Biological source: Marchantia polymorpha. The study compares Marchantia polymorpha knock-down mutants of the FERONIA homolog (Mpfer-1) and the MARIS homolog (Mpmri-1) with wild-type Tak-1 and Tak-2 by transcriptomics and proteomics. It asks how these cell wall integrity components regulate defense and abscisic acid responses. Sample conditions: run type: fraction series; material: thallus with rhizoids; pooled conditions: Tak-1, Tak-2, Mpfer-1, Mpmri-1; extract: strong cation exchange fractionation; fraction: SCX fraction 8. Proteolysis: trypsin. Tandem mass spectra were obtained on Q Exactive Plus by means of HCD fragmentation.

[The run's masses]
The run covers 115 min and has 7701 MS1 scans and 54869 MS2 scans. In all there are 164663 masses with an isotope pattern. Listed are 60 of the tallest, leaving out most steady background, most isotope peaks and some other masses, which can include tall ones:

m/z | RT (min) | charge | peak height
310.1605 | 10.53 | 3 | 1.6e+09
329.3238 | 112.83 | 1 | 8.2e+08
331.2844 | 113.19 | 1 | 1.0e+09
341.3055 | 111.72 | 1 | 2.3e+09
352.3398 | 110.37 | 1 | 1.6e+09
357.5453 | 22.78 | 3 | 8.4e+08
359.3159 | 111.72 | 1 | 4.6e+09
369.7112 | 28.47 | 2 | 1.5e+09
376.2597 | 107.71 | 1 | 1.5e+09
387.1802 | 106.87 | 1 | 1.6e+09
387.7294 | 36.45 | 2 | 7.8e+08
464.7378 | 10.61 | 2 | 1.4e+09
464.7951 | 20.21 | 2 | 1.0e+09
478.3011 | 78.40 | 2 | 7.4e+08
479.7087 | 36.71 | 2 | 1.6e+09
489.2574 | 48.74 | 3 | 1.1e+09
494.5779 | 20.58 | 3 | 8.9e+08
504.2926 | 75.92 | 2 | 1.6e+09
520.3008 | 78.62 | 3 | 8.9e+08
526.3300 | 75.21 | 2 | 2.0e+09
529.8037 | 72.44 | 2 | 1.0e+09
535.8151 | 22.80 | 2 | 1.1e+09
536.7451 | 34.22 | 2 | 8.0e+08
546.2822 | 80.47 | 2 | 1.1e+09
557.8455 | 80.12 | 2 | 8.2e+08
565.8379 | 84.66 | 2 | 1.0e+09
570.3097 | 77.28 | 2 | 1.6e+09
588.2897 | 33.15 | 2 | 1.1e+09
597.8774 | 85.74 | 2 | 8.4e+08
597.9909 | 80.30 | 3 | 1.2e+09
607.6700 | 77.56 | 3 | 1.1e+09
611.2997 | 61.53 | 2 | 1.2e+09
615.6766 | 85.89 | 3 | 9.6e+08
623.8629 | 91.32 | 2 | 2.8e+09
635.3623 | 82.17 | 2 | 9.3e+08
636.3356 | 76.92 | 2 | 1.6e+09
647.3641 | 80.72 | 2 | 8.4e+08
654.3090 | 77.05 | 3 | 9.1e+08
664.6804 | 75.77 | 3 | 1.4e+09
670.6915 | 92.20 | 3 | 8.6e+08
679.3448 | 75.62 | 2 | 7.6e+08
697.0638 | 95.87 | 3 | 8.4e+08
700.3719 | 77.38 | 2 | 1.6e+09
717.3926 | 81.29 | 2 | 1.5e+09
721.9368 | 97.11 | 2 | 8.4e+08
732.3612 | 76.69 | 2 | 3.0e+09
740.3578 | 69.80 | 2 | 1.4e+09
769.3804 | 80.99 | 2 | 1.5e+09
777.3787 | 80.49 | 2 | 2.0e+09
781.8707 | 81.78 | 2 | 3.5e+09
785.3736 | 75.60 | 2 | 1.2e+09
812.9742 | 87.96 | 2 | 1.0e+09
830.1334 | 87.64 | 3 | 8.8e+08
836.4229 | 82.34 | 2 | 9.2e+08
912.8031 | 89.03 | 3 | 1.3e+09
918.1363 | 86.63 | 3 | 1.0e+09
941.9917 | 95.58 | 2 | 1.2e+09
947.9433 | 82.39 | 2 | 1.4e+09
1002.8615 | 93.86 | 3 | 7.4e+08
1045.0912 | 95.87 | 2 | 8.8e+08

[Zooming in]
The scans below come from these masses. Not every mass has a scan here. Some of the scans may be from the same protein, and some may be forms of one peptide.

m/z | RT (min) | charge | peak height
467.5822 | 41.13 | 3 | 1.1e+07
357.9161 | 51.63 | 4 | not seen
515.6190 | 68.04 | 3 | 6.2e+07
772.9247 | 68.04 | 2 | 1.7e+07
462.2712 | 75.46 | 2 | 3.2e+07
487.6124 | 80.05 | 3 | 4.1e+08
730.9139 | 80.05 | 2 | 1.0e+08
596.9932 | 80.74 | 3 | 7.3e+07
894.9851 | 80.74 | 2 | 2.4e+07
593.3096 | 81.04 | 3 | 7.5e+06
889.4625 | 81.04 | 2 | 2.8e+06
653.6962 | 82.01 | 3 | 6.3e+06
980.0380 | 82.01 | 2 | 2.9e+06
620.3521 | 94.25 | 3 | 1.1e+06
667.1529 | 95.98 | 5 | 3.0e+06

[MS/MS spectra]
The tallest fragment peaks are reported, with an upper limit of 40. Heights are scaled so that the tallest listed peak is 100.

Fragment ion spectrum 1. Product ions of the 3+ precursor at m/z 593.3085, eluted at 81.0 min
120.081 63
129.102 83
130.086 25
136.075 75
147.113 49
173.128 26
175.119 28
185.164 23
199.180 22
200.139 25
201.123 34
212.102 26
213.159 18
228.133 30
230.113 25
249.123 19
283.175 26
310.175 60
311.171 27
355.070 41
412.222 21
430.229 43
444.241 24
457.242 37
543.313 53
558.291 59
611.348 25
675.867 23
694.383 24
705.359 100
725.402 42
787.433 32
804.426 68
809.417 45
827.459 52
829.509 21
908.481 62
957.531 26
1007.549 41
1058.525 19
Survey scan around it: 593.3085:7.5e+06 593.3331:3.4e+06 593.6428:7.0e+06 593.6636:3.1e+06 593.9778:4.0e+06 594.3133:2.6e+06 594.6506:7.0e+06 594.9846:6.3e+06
Top hit: SDKVILGGGM[+15.9949]VFTFYK
Estimated probability: 99%
Also possible: n/a
Protein: Phosphoglycerate kinase (AXG93_1543s1030, A0A176VXE6)
Peak identities:
| m/z | ion |
|---|---|
| 705.359 | y5+ |
| 129.102 | y1-H2O+ |
| 136.075 | Y immonium |
| 804.426 | y6+ |
| 120.081 | F immonium |
| 310.175 | y2+ |
| 558.291 | y4+ |
| 543.313 | b5+ |
| 827.459 | b9+ |
| 147.113 | y1+ |
| 430.229 | b4+ |
| 457.242 | y3+ |
| 228.133 | internal-LGG |
| 130.086 | y1-NH3+ |
| 185.164 | internal-VI-CO |
| 412.222 | b4-H2O+ |
| 1058.525 | y10-CH4SO+ |
| 249.123 | internal-FT |
| 213.159 | internal-VI |
Probably mixed in: GATVVETLVVDEYVKR [z=3] - y1+ 175.119, b3+ 230.113, y5+ 694.383, y6+ 809.417, y7+ 908.481, y8+ 1007.549

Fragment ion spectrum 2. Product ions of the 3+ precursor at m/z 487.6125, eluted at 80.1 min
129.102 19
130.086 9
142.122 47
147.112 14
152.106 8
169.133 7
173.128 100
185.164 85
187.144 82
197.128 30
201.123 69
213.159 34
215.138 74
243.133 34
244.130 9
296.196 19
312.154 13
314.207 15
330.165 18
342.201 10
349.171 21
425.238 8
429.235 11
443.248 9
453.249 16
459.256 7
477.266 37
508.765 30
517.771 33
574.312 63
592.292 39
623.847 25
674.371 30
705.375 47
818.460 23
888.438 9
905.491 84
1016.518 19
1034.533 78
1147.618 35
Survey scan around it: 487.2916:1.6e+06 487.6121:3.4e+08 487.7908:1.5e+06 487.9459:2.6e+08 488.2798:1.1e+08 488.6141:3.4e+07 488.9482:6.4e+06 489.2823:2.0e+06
Top hit: ITVIESLLDKSDK
Estimated probability: 99%
Also possible: n/a
Protein: Phosphoglycerate kinase (AXG93_1543s1030, A0A176VXE6)
Peak identities:
| m/z | ion |
|---|---|
| 173.128 | internal-TV-CO |
| 185.164 | internal-VI-CO |
| 905.491 | y8+ |
| 187.144 | a2+ |
| 1034.533 | y9+ |
| 215.138 | b2+ |
| 201.123 | internal-TV |
| 574.312 | y10++ |
| 705.375 | y6+ |
| 592.292 | y5+ |
| 477.266 | y4+ |
| 1147.618 | y10+ |
| 243.133 | internal-IE |
| 213.159 | internal-VI |
| 517.771 | y9++ |
| 197.128 | b2-H2O+ |
| 674.371 | y12++ |
| 508.765 | y9-H2O++ |
| 623.847 | y11++ |
| 818.460 | y7+ |
| 349.171 | y3+ |
| 129.102 | y1-H2O+ |
| 1016.518 | y9-H2O+ |
| 296.196 | b3-H2O+ |
| 330.165 | internal-IES |
| 453.249 | y8++ |
| 314.207 | b3+ |
| 147.112 | y1+ |
| 312.154 | internal-IES-H2O |
| 429.235 | internal-VIES |
| 342.201 | internal-VIE |
| 130.086 | y1-NH3+ |
| 244.130 | y2-H2O+ |
| 443.248 | internal-TVIE |
| 459.256 | y4-H2O+ |

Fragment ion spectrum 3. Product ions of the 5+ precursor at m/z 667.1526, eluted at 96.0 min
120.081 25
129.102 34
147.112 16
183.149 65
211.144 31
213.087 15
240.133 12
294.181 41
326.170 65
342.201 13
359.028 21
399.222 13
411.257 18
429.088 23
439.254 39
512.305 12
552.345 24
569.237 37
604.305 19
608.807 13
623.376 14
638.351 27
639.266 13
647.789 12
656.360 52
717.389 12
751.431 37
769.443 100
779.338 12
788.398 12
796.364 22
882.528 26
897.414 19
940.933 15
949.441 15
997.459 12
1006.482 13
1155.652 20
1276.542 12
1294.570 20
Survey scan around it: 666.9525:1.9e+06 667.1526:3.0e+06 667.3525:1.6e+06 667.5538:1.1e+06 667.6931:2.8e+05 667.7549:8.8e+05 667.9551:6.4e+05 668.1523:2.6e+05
Top hit: EKGVELILPIDILAADKFAPDANTQVC[+57.0215]DFK via the M+1 peak
Estimated probability: 90%
Also possible: n/a
Protein: Phosphoglycerate kinase (AXG93_1543s1030, A0A176VXE6)
Peak identities:
| m/z | ion |
|---|---|
| 769.443 | b7+ |
| 326.170 | internal-PID |
| 183.149 | internal-LP-CO |
| 656.360 | b6+ |
| 294.181 | y2+ |
| 439.254 | internal-LPID |
| 751.431 | b7-H2O+ |
| 569.237 | y4+ |
| 129.102 | y1-H2O+ |
| 211.144 | internal-LP |
| 638.351 | b6-H2O+ |
| 882.528 | b8+ |
| 120.081 | F immonium |
| 796.364 | y6+ |
| 1294.570 | y11+ |
| 897.414 | y7+ |
| 147.112 | y1+ |
| 940.933 | y17-NH3++ |
| 949.441 | y17++ |
| 213.087 | internal-PD |
| 623.376 | internal-PIDILA |
| 399.222 | internal-GVEL |
| 342.201 | internal-VEL |
| 997.459 | y18-NH3++ |
| 779.338 | y6-NH3+ |
| 240.133 | b2-H2O+ |
| 647.789 | y11++ |

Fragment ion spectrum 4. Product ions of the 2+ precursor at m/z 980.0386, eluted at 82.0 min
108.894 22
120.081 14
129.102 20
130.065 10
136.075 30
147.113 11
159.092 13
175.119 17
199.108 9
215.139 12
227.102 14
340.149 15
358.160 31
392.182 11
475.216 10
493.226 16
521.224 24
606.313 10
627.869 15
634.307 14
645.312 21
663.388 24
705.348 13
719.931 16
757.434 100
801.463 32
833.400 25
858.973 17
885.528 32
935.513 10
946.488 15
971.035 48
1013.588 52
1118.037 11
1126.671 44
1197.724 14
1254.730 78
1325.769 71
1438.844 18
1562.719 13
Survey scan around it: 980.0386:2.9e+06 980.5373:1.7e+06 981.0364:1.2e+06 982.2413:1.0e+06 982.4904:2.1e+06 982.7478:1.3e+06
Top hit: ELDYLAGAIQKPARPFVA
Estimated probability: 99%
Also possible: n/a
Protein: Phosphoglycerate kinase (AXG93_1543s1030, A0A176VXE6)
Peak identities:
| m/z | ion |
|---|---|
| 757.434 | y7+ |
| 1254.730 | y12+ |
| 1325.769 | y13+ |
| 1013.588 | y9+ |
| 971.035 | p-H2O++ |
| 1126.671 | y10+ |
| 801.463 | y15++ |
| 885.528 | y8+ |
| 358.160 | b3+ |
| 136.075 | Y immonium |
| 833.400 | b8+ |
| 521.224 | b4+ |
| 663.388 | y13++ |
| 1438.844 | y14+ |
| 858.973 | y16++ |
| 719.931 | y14++ |
| 493.226 | a4+ |
| 627.869 | y12++ |
| 340.149 | b3-H2O+ |
| 946.488 | b9+ |
| 634.307 | b5+ |
| 120.081 | F immonium |
| 705.348 | b6+ |
| 215.139 | a2+ |
| 392.182 | internal-LDY |
| 606.313 | a5+ |
| 935.513 | b17++ |

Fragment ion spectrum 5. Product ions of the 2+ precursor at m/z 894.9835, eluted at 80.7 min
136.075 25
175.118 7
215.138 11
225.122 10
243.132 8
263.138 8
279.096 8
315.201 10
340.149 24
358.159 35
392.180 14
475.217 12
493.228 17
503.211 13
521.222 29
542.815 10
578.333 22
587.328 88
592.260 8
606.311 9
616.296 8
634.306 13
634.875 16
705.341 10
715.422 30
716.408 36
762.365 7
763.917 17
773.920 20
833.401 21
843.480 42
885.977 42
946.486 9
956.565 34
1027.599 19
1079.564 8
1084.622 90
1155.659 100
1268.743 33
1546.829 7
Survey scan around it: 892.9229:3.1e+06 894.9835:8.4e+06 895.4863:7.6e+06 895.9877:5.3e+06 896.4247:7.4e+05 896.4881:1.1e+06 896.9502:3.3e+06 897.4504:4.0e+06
Against scan 4, the neutral mass is about 170.11 Da lighter. Shared peaks include that scan's b3+, b4+, b5+, b6+, b8+ and b9+. Moved by the same mass: that scan's y7+ to 587.328 (y5+ here), y8+ to 715.422 (y6+ here), y9+ to 843.480 (y7+ here), y10+ to 956.565 (y8+ here), y12+ to 1084.622 (y10+ here).
Top hit: ELDYLAGAIQKPARPF
Estimated probability: 99%
Also possible: n/a
Protein: Phosphoglycerate kinase (AXG93_1543s1030, A0A176VXE6)
Peak identities:
| m/z | ion |
|---|---|
| 1155.659 | y11+ |
| 1084.622 | y10+ |
| 587.328 | y5+ |
| 885.977 | p-H2O++ |
| 843.480 | y7+ |
| 716.408 | y13++ |
| 358.159 | b3+ |
| 956.565 | y8+ |
| 1268.743 | y12+ |
| 715.422 | y6+ |
| 521.222 | b4+ |
| 136.075 | Y immonium |
| 340.149 | b3-H2O+ |
| 578.333 | y11++ |
| 833.401 | b8+ |
| 773.920 | y14++ |
| 1027.599 | y9+ |
| 763.917 | b14++ |
| 493.228 | a4+ |
| 634.875 | y12++ |
| 392.180 | internal-LDY |
| 634.306 | b5+ |
| 503.211 | b4-H2O+ |
| 215.138 | a2+ |
| 542.815 | y10++ |
| 225.122 | b2-H2O+ |
| 705.341 | b6+ |
| 946.486 | b9+ |
| 606.311 | a5+ |
| 243.132 | b2+ |
| 263.138 | y2+ |
| 279.096 | internal-DY |
| 616.296 | b5-H2O+ |
| 762.365 | b7+ |
| 1546.829 | y14+ |

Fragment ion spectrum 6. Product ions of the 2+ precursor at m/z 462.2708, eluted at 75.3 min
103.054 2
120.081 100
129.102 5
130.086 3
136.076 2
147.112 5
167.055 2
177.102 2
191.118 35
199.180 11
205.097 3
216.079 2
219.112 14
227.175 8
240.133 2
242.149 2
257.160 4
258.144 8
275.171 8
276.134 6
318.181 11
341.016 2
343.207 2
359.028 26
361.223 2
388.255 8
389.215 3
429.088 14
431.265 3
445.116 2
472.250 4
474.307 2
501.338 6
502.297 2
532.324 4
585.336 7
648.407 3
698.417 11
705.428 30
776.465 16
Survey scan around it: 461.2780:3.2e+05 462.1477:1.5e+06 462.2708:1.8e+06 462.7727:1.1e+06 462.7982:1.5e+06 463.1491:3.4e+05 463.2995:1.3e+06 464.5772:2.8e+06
Top hit: FAGFLLQK
Estimated probability: 99%
Also possible: n/a
Protein: Phosphoglycerate kinase (AXG93_1543s1030, A0A176VXE6)
Peak identities:
| m/z | ion |
|---|---|
| 120.081 | F immonium |
| 191.118 | a2+ |
| 705.428 | y6+ |
| 776.465 | y7+ |
| 219.112 | b2+ |
| 318.181 | internal-GFL |
| 199.180 | internal-LL-CO |
| 388.255 | y3+ |
| 275.171 | y2+ |
| 227.175 | internal-LL |
| 258.144 | y2-NH3+ |
| 276.134 | b3+ |
| 501.338 | y4+ |
| 129.102 | y1-H2O+ |
| 147.112 | y1+ |
| 257.160 | y2-H2O+ |
| 431.265 | internal-GFLL |
| 389.215 | internal-AGFL |
| 205.097 | internal-GF |
| 130.086 | y1-NH3+ |
| 648.407 | y5+ |
| 242.149 | internal-LQ |
| 177.102 | internal-GF-CO |

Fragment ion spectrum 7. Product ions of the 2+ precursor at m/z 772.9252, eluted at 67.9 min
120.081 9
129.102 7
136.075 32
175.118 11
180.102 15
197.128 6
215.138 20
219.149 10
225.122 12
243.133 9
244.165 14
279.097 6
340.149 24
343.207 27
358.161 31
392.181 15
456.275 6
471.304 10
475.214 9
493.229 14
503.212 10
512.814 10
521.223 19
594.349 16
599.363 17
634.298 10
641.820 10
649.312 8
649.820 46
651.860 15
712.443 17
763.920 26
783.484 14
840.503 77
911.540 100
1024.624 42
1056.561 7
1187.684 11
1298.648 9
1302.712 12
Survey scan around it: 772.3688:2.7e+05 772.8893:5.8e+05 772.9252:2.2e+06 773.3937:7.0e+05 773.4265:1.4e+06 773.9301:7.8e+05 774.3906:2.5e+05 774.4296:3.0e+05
Relative to scan 5, the neutral mass is about 244.12 Da lighter. Shared peaks include scan 5's b2+, b3+ and b4+. Shifted by that mass: scan 5's y5+ to 343.207 (y3+ here), y6+ to 471.304 (y4+ here), y7+ to 599.363 (y5+ here), y8+ to 712.443 (y6+ here), y9+ to 783.484 (y7+ here).
Top hit: ELDYLAGAIQKPAR
Estimated probability: 99%
Also possible: n/a
Protein: Phosphoglycerate kinase (AXG93_1543s1030, A0A176VXE6)
Peak identities:
| m/z | ion |
|---|---|
| 911.540 | y9+ |
| 840.503 | y8+ |
| 1024.624 | y10+ |
| 136.075 | Y immonium |
| 358.161 | b3+ |
| 343.207 | y3+ |
| 763.920 | p-H2O++ |
| 340.149 | b3-H2O+ |
| 215.138 | a2+ |
| 521.223 | b4+ |
| 712.443 | y6+ |
| 599.363 | y5+ |
| 594.349 | y11++ |
| 392.181 | internal-LDY |
| 651.860 | y12++ |
| 493.229 | a4+ |
| 783.484 | y7+ |
| 1302.712 | y12+ |
| 225.122 | b2-H2O+ |
| 175.118 | y1+ |
| 1187.684 | y11+ |
| 471.304 | y4+ |
| 512.814 | y10++ |
| 503.212 | b4-H2O+ |
| 243.133 | b2+ |
| 279.097 | internal-DY |
| 456.275 | y9++ |

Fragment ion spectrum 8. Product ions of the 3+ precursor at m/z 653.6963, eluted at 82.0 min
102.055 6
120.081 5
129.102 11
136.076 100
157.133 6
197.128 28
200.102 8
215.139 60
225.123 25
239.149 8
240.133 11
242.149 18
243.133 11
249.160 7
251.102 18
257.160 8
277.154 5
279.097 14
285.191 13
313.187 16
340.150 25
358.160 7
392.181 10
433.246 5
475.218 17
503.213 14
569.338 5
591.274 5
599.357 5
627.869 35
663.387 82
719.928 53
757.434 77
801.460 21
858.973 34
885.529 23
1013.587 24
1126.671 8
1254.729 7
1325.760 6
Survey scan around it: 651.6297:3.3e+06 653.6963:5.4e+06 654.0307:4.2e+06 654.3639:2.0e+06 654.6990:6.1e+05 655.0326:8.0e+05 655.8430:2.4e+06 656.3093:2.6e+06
Same neutral mass as scan 4, in a different charge state and at about the same time. Shared peaks include scan 4's y10+, y12+, y12++, y13+, y13++, y14++, y15++ and y16++.
Top hit: ELDYLAGAIQKPARPFVA
Estimated probability: 99%
Also possible: n/a
Protein: Phosphoglycerate kinase (AXG93_1543s1030, A0A176VXE6)
Peak identities:
| m/z | ion |
|---|---|
| 136.076 | Y immonium |
| 663.387 | y13++ |
| 757.434 | y7+ |
| 215.139 | a2+ |
| 719.928 | y14++ |
| 627.869 | y12++ |
| 858.973 | y16++ |
| 225.123 | b2-H2O+ |
| 340.150 | b3-H2O+ |
| 1013.587 | y9+ |
| 885.529 | y8+ |
| 801.460 | y15++ |
| 242.149 | internal-IQ |
| 251.102 | internal-DY-CO |
| 313.187 | internal-AIQ |
| 503.213 | b4-H2O+ |
| 279.097 | internal-DY |
| 243.133 | b2+ |
| 392.181 | internal-LDY |
| 1126.671 | y10+ |
| 257.160 | internal-QK |
| 200.102 | internal-AGA |
| 249.160 | internal-YL-CO |
| 358.160 | b3+ |
| 1254.729 | y12+ |
| 1325.760 | y13+ |
| 102.055 | a1+ |
| 120.081 | F immonium |
| 433.246 | y4+ |
| 599.357 | y11++ |
| 277.154 | internal-YL |

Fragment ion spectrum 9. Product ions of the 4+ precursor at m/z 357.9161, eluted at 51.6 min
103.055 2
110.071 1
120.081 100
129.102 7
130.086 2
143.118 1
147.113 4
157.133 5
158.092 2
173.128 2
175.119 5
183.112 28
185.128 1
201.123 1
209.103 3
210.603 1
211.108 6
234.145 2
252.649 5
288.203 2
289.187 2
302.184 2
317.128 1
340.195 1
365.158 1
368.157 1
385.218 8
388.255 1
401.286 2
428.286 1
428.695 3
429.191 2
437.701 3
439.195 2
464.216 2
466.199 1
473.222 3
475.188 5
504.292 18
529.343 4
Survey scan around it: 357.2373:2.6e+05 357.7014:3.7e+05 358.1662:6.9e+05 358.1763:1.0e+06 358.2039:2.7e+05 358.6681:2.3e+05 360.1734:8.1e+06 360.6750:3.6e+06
Top hit: AHSSTAGIADFVSK with a calcium ion in place of two protons (+37.947 Da); the site is not settled
Estimated probability: 90%
Also possible: n/a
Protein: Phosphoglycerate kinase (AXG93_1543s1030, A0A176VXE6)
Peak identities:
| m/z | ion |
|---|---|
| 120.081 | F immonium |
| 129.102 | y1-H2O+ |
| 475.188 | b10++ |
| 157.133 | internal-IA-CO |
| 147.113 | y1+ |
| 209.103 | b2+ |
| 437.701 | y8++ |
| 473.222 | y9++ |
| 428.695 | y8-H2O++ |
| 234.145 | y2+ |
| 130.086 | y1-NH3+ |
| 429.191 | y8-NH3++ |
| 464.216 | y9-H2O++ |
| 466.199 | b5-H2O+ |
| 317.128 | y5++ |
| 185.128 | internal-IA |
| 110.071 | H immonium |
| 365.158 | b4-H2O+ |

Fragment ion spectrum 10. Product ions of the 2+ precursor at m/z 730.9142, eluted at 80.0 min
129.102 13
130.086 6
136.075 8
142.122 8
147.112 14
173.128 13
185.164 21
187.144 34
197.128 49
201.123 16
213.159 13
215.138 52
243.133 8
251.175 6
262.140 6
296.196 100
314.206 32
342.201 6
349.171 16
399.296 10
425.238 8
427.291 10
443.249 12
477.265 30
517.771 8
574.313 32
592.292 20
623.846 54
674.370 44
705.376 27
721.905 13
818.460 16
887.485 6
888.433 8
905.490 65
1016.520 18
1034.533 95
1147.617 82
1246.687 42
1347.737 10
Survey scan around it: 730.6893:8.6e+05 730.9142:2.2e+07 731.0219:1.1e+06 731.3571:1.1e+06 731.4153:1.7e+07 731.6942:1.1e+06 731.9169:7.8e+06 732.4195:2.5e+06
Same neutral mass as scan 2, at another charge and at about the same time. Shared peaks include that scan's y7+, y8+, y9+, y9++, y10+, y10++, y11++ and y12++.
Top hit: ITVIESLLDKSDK
Estimated probability: 99%
Also possible: n/a
Protein: Phosphoglycerate kinase (AXG93_1543s1030, A0A176VXE6)
Peak identities:
| m/z | ion |
|---|---|
| 296.196 | b3-H2O+ |
| 1034.533 | y9+ |
| 1147.617 | y10+ |
| 905.490 | y8+ |
| 623.846 | y11++ |
| 215.138 | b2+ |
| 197.128 | b2-H2O+ |
| 674.370 | y12++ |
| 1246.687 | y11+ |
| 187.144 | a2+ |
| 314.206 | b3+ |
| 574.313 | y10++ |
| 477.265 | y4+ |
| 705.376 | y6+ |
| 185.164 | internal-VI-CO |
| 592.292 | y5+ |
| 1016.520 | y9-H2O+ |
| 201.123 | internal-TV |
| 349.171 | y3+ |
| 818.460 | y7+ |
| 147.112 | y1+ |
| 721.905 | p-H2O++ |
| 213.159 | internal-VI |
| 173.128 | internal-TV-CO |
| 129.102 | y1-H2O+ |
| 443.249 | internal-TVIE |
| 1347.737 | y12+ |
| 399.296 | a4+ |
| 427.291 | b4+ |
| 517.771 | y9++ |
| 243.133 | internal-IE |
| 262.140 | y2+ |
| 130.086 | y1-NH3+ |
| 342.201 | internal-VIE |
| 887.485 | y8-H2O+ |

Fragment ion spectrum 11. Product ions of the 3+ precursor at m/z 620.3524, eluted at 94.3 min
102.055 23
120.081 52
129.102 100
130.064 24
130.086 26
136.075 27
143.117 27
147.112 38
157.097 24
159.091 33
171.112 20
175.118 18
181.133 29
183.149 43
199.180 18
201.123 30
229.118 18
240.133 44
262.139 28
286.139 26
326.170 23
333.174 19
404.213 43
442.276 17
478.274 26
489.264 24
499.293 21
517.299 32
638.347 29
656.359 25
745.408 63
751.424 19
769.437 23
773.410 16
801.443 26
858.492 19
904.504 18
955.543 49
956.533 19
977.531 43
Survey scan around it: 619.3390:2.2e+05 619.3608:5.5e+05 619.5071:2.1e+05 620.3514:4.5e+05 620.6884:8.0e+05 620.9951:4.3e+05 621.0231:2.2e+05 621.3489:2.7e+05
Top hit: no peptide assigned

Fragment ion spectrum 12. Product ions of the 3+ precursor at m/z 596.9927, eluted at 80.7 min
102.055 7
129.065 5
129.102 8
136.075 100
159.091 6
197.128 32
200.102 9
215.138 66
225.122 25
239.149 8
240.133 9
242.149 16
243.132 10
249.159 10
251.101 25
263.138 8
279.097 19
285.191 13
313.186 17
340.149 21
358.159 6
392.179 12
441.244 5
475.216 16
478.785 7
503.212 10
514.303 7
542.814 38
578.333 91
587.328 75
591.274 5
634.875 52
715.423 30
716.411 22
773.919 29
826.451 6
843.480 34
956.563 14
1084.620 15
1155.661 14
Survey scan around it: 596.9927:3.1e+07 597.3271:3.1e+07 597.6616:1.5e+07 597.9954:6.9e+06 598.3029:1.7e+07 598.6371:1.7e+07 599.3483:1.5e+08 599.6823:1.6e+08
Same neutral mass as scan 5, at another charge and at about the same time. Recurring here: scan 5's y8+, y10+, y10++, y11+, y11++, y12++, y13++ and y14++.
Top hit: ELDYLAGAIQKPARPF
Estimated probability: 99%
Also possible: n/a
Protein: Phosphoglycerate kinase (AXG93_1543s1030, A0A176VXE6)
Peak identities:
| m/z | ion |
|---|---|
| 136.075 | Y immonium |
| 578.333 | y11++ |
| 587.328 | y5+ |
| 215.138 | a2+ |
| 634.875 | y12++ |
| 542.814 | y10++ |
| 843.480 | y7+ |
| 715.423 | y6+ |
| 773.919 | y14++ |
| 225.122 | b2-H2O+ |
| 251.101 | internal-DY-CO |
| 716.411 | y13++ |
| 340.149 | b3-H2O+ |
| 279.097 | internal-DY |
| 313.186 | internal-AIQ |
| 242.149 | internal-IQ |
| 1084.620 | y10+ |
| 956.563 | y8+ |
| 1155.661 | y11+ |
| 392.179 | internal-LDY |
| 503.212 | b4-H2O+ |
| 243.132 | b2+ |
| 200.102 | internal-AGA |
| 263.138 | y2+ |
| 514.303 | y9++ |
| 478.785 | y8++ |
| 102.055 | a1+ |
| 826.451 | y7-NH3+ |
| 358.159 | b3+ |
| 129.065 | internal-AG |

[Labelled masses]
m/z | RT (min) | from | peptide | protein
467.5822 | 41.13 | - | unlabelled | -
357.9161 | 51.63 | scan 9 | AHSSTAGIADFVSK with a calcium ion in place of two protons (+37.947 Da); the site is not settled | Phosphoglycerate kinase (A0A176VXE6)
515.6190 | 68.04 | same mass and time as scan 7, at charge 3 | ELDYLAGAIQKPAR | Phosphoglycerate kinase (A0A176VXE6)
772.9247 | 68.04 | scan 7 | ELDYLAGAIQKPAR | Phosphoglycerate kinase (A0A176VXE6)
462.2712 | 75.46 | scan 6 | FAGFLLQK | Phosphoglycerate kinase (A0A176VXE6)
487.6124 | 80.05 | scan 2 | ITVIESLLDKSDK | Phosphoglycerate kinase (A0A176VXE6)
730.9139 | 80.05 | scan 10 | ITVIESLLDKSDK | Phosphoglycerate kinase (A0A176VXE6)
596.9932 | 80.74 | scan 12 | ELDYLAGAIQKPARPF | Phosphoglycerate kinase (A0A176VXE6)
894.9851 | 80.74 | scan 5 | ELDYLAGAIQKPARPF | Phosphoglycerate kinase (A0A176VXE6)
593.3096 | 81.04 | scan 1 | SDKVILGGGM[+15.9949]VFTFYK | Phosphoglycerate kinase (A0A176VXE6)
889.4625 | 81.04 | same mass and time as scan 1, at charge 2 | SDKVILGGGM[+15.9949]VFTFYK | Phosphoglycerate kinase (A0A176VXE6)
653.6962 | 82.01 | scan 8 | ELDYLAGAIQKPARPFVA | Phosphoglycerate kinase (A0A176VXE6)
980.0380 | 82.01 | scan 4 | ELDYLAGAIQKPARPFVA | Phosphoglycerate kinase (A0A176VXE6)
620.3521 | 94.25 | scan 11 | unlabelled | -
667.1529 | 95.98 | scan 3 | EKGVELILPIDILAADKFAPDANTQVC[+57.0215]DFK via the M+1 peak | Phosphoglycerate kinase (A0A176VXE6)

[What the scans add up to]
- Scans 1, 2, 3, 4, 5, 6, 7, 8, 9, 10 and 12: 8 peptides of Phosphoglycerate kinase (AXG93_1543s1030, A0A176VXE6). These scans cover residues 253-266, 268-293, 304-329 and 357-386 of its 502 residues.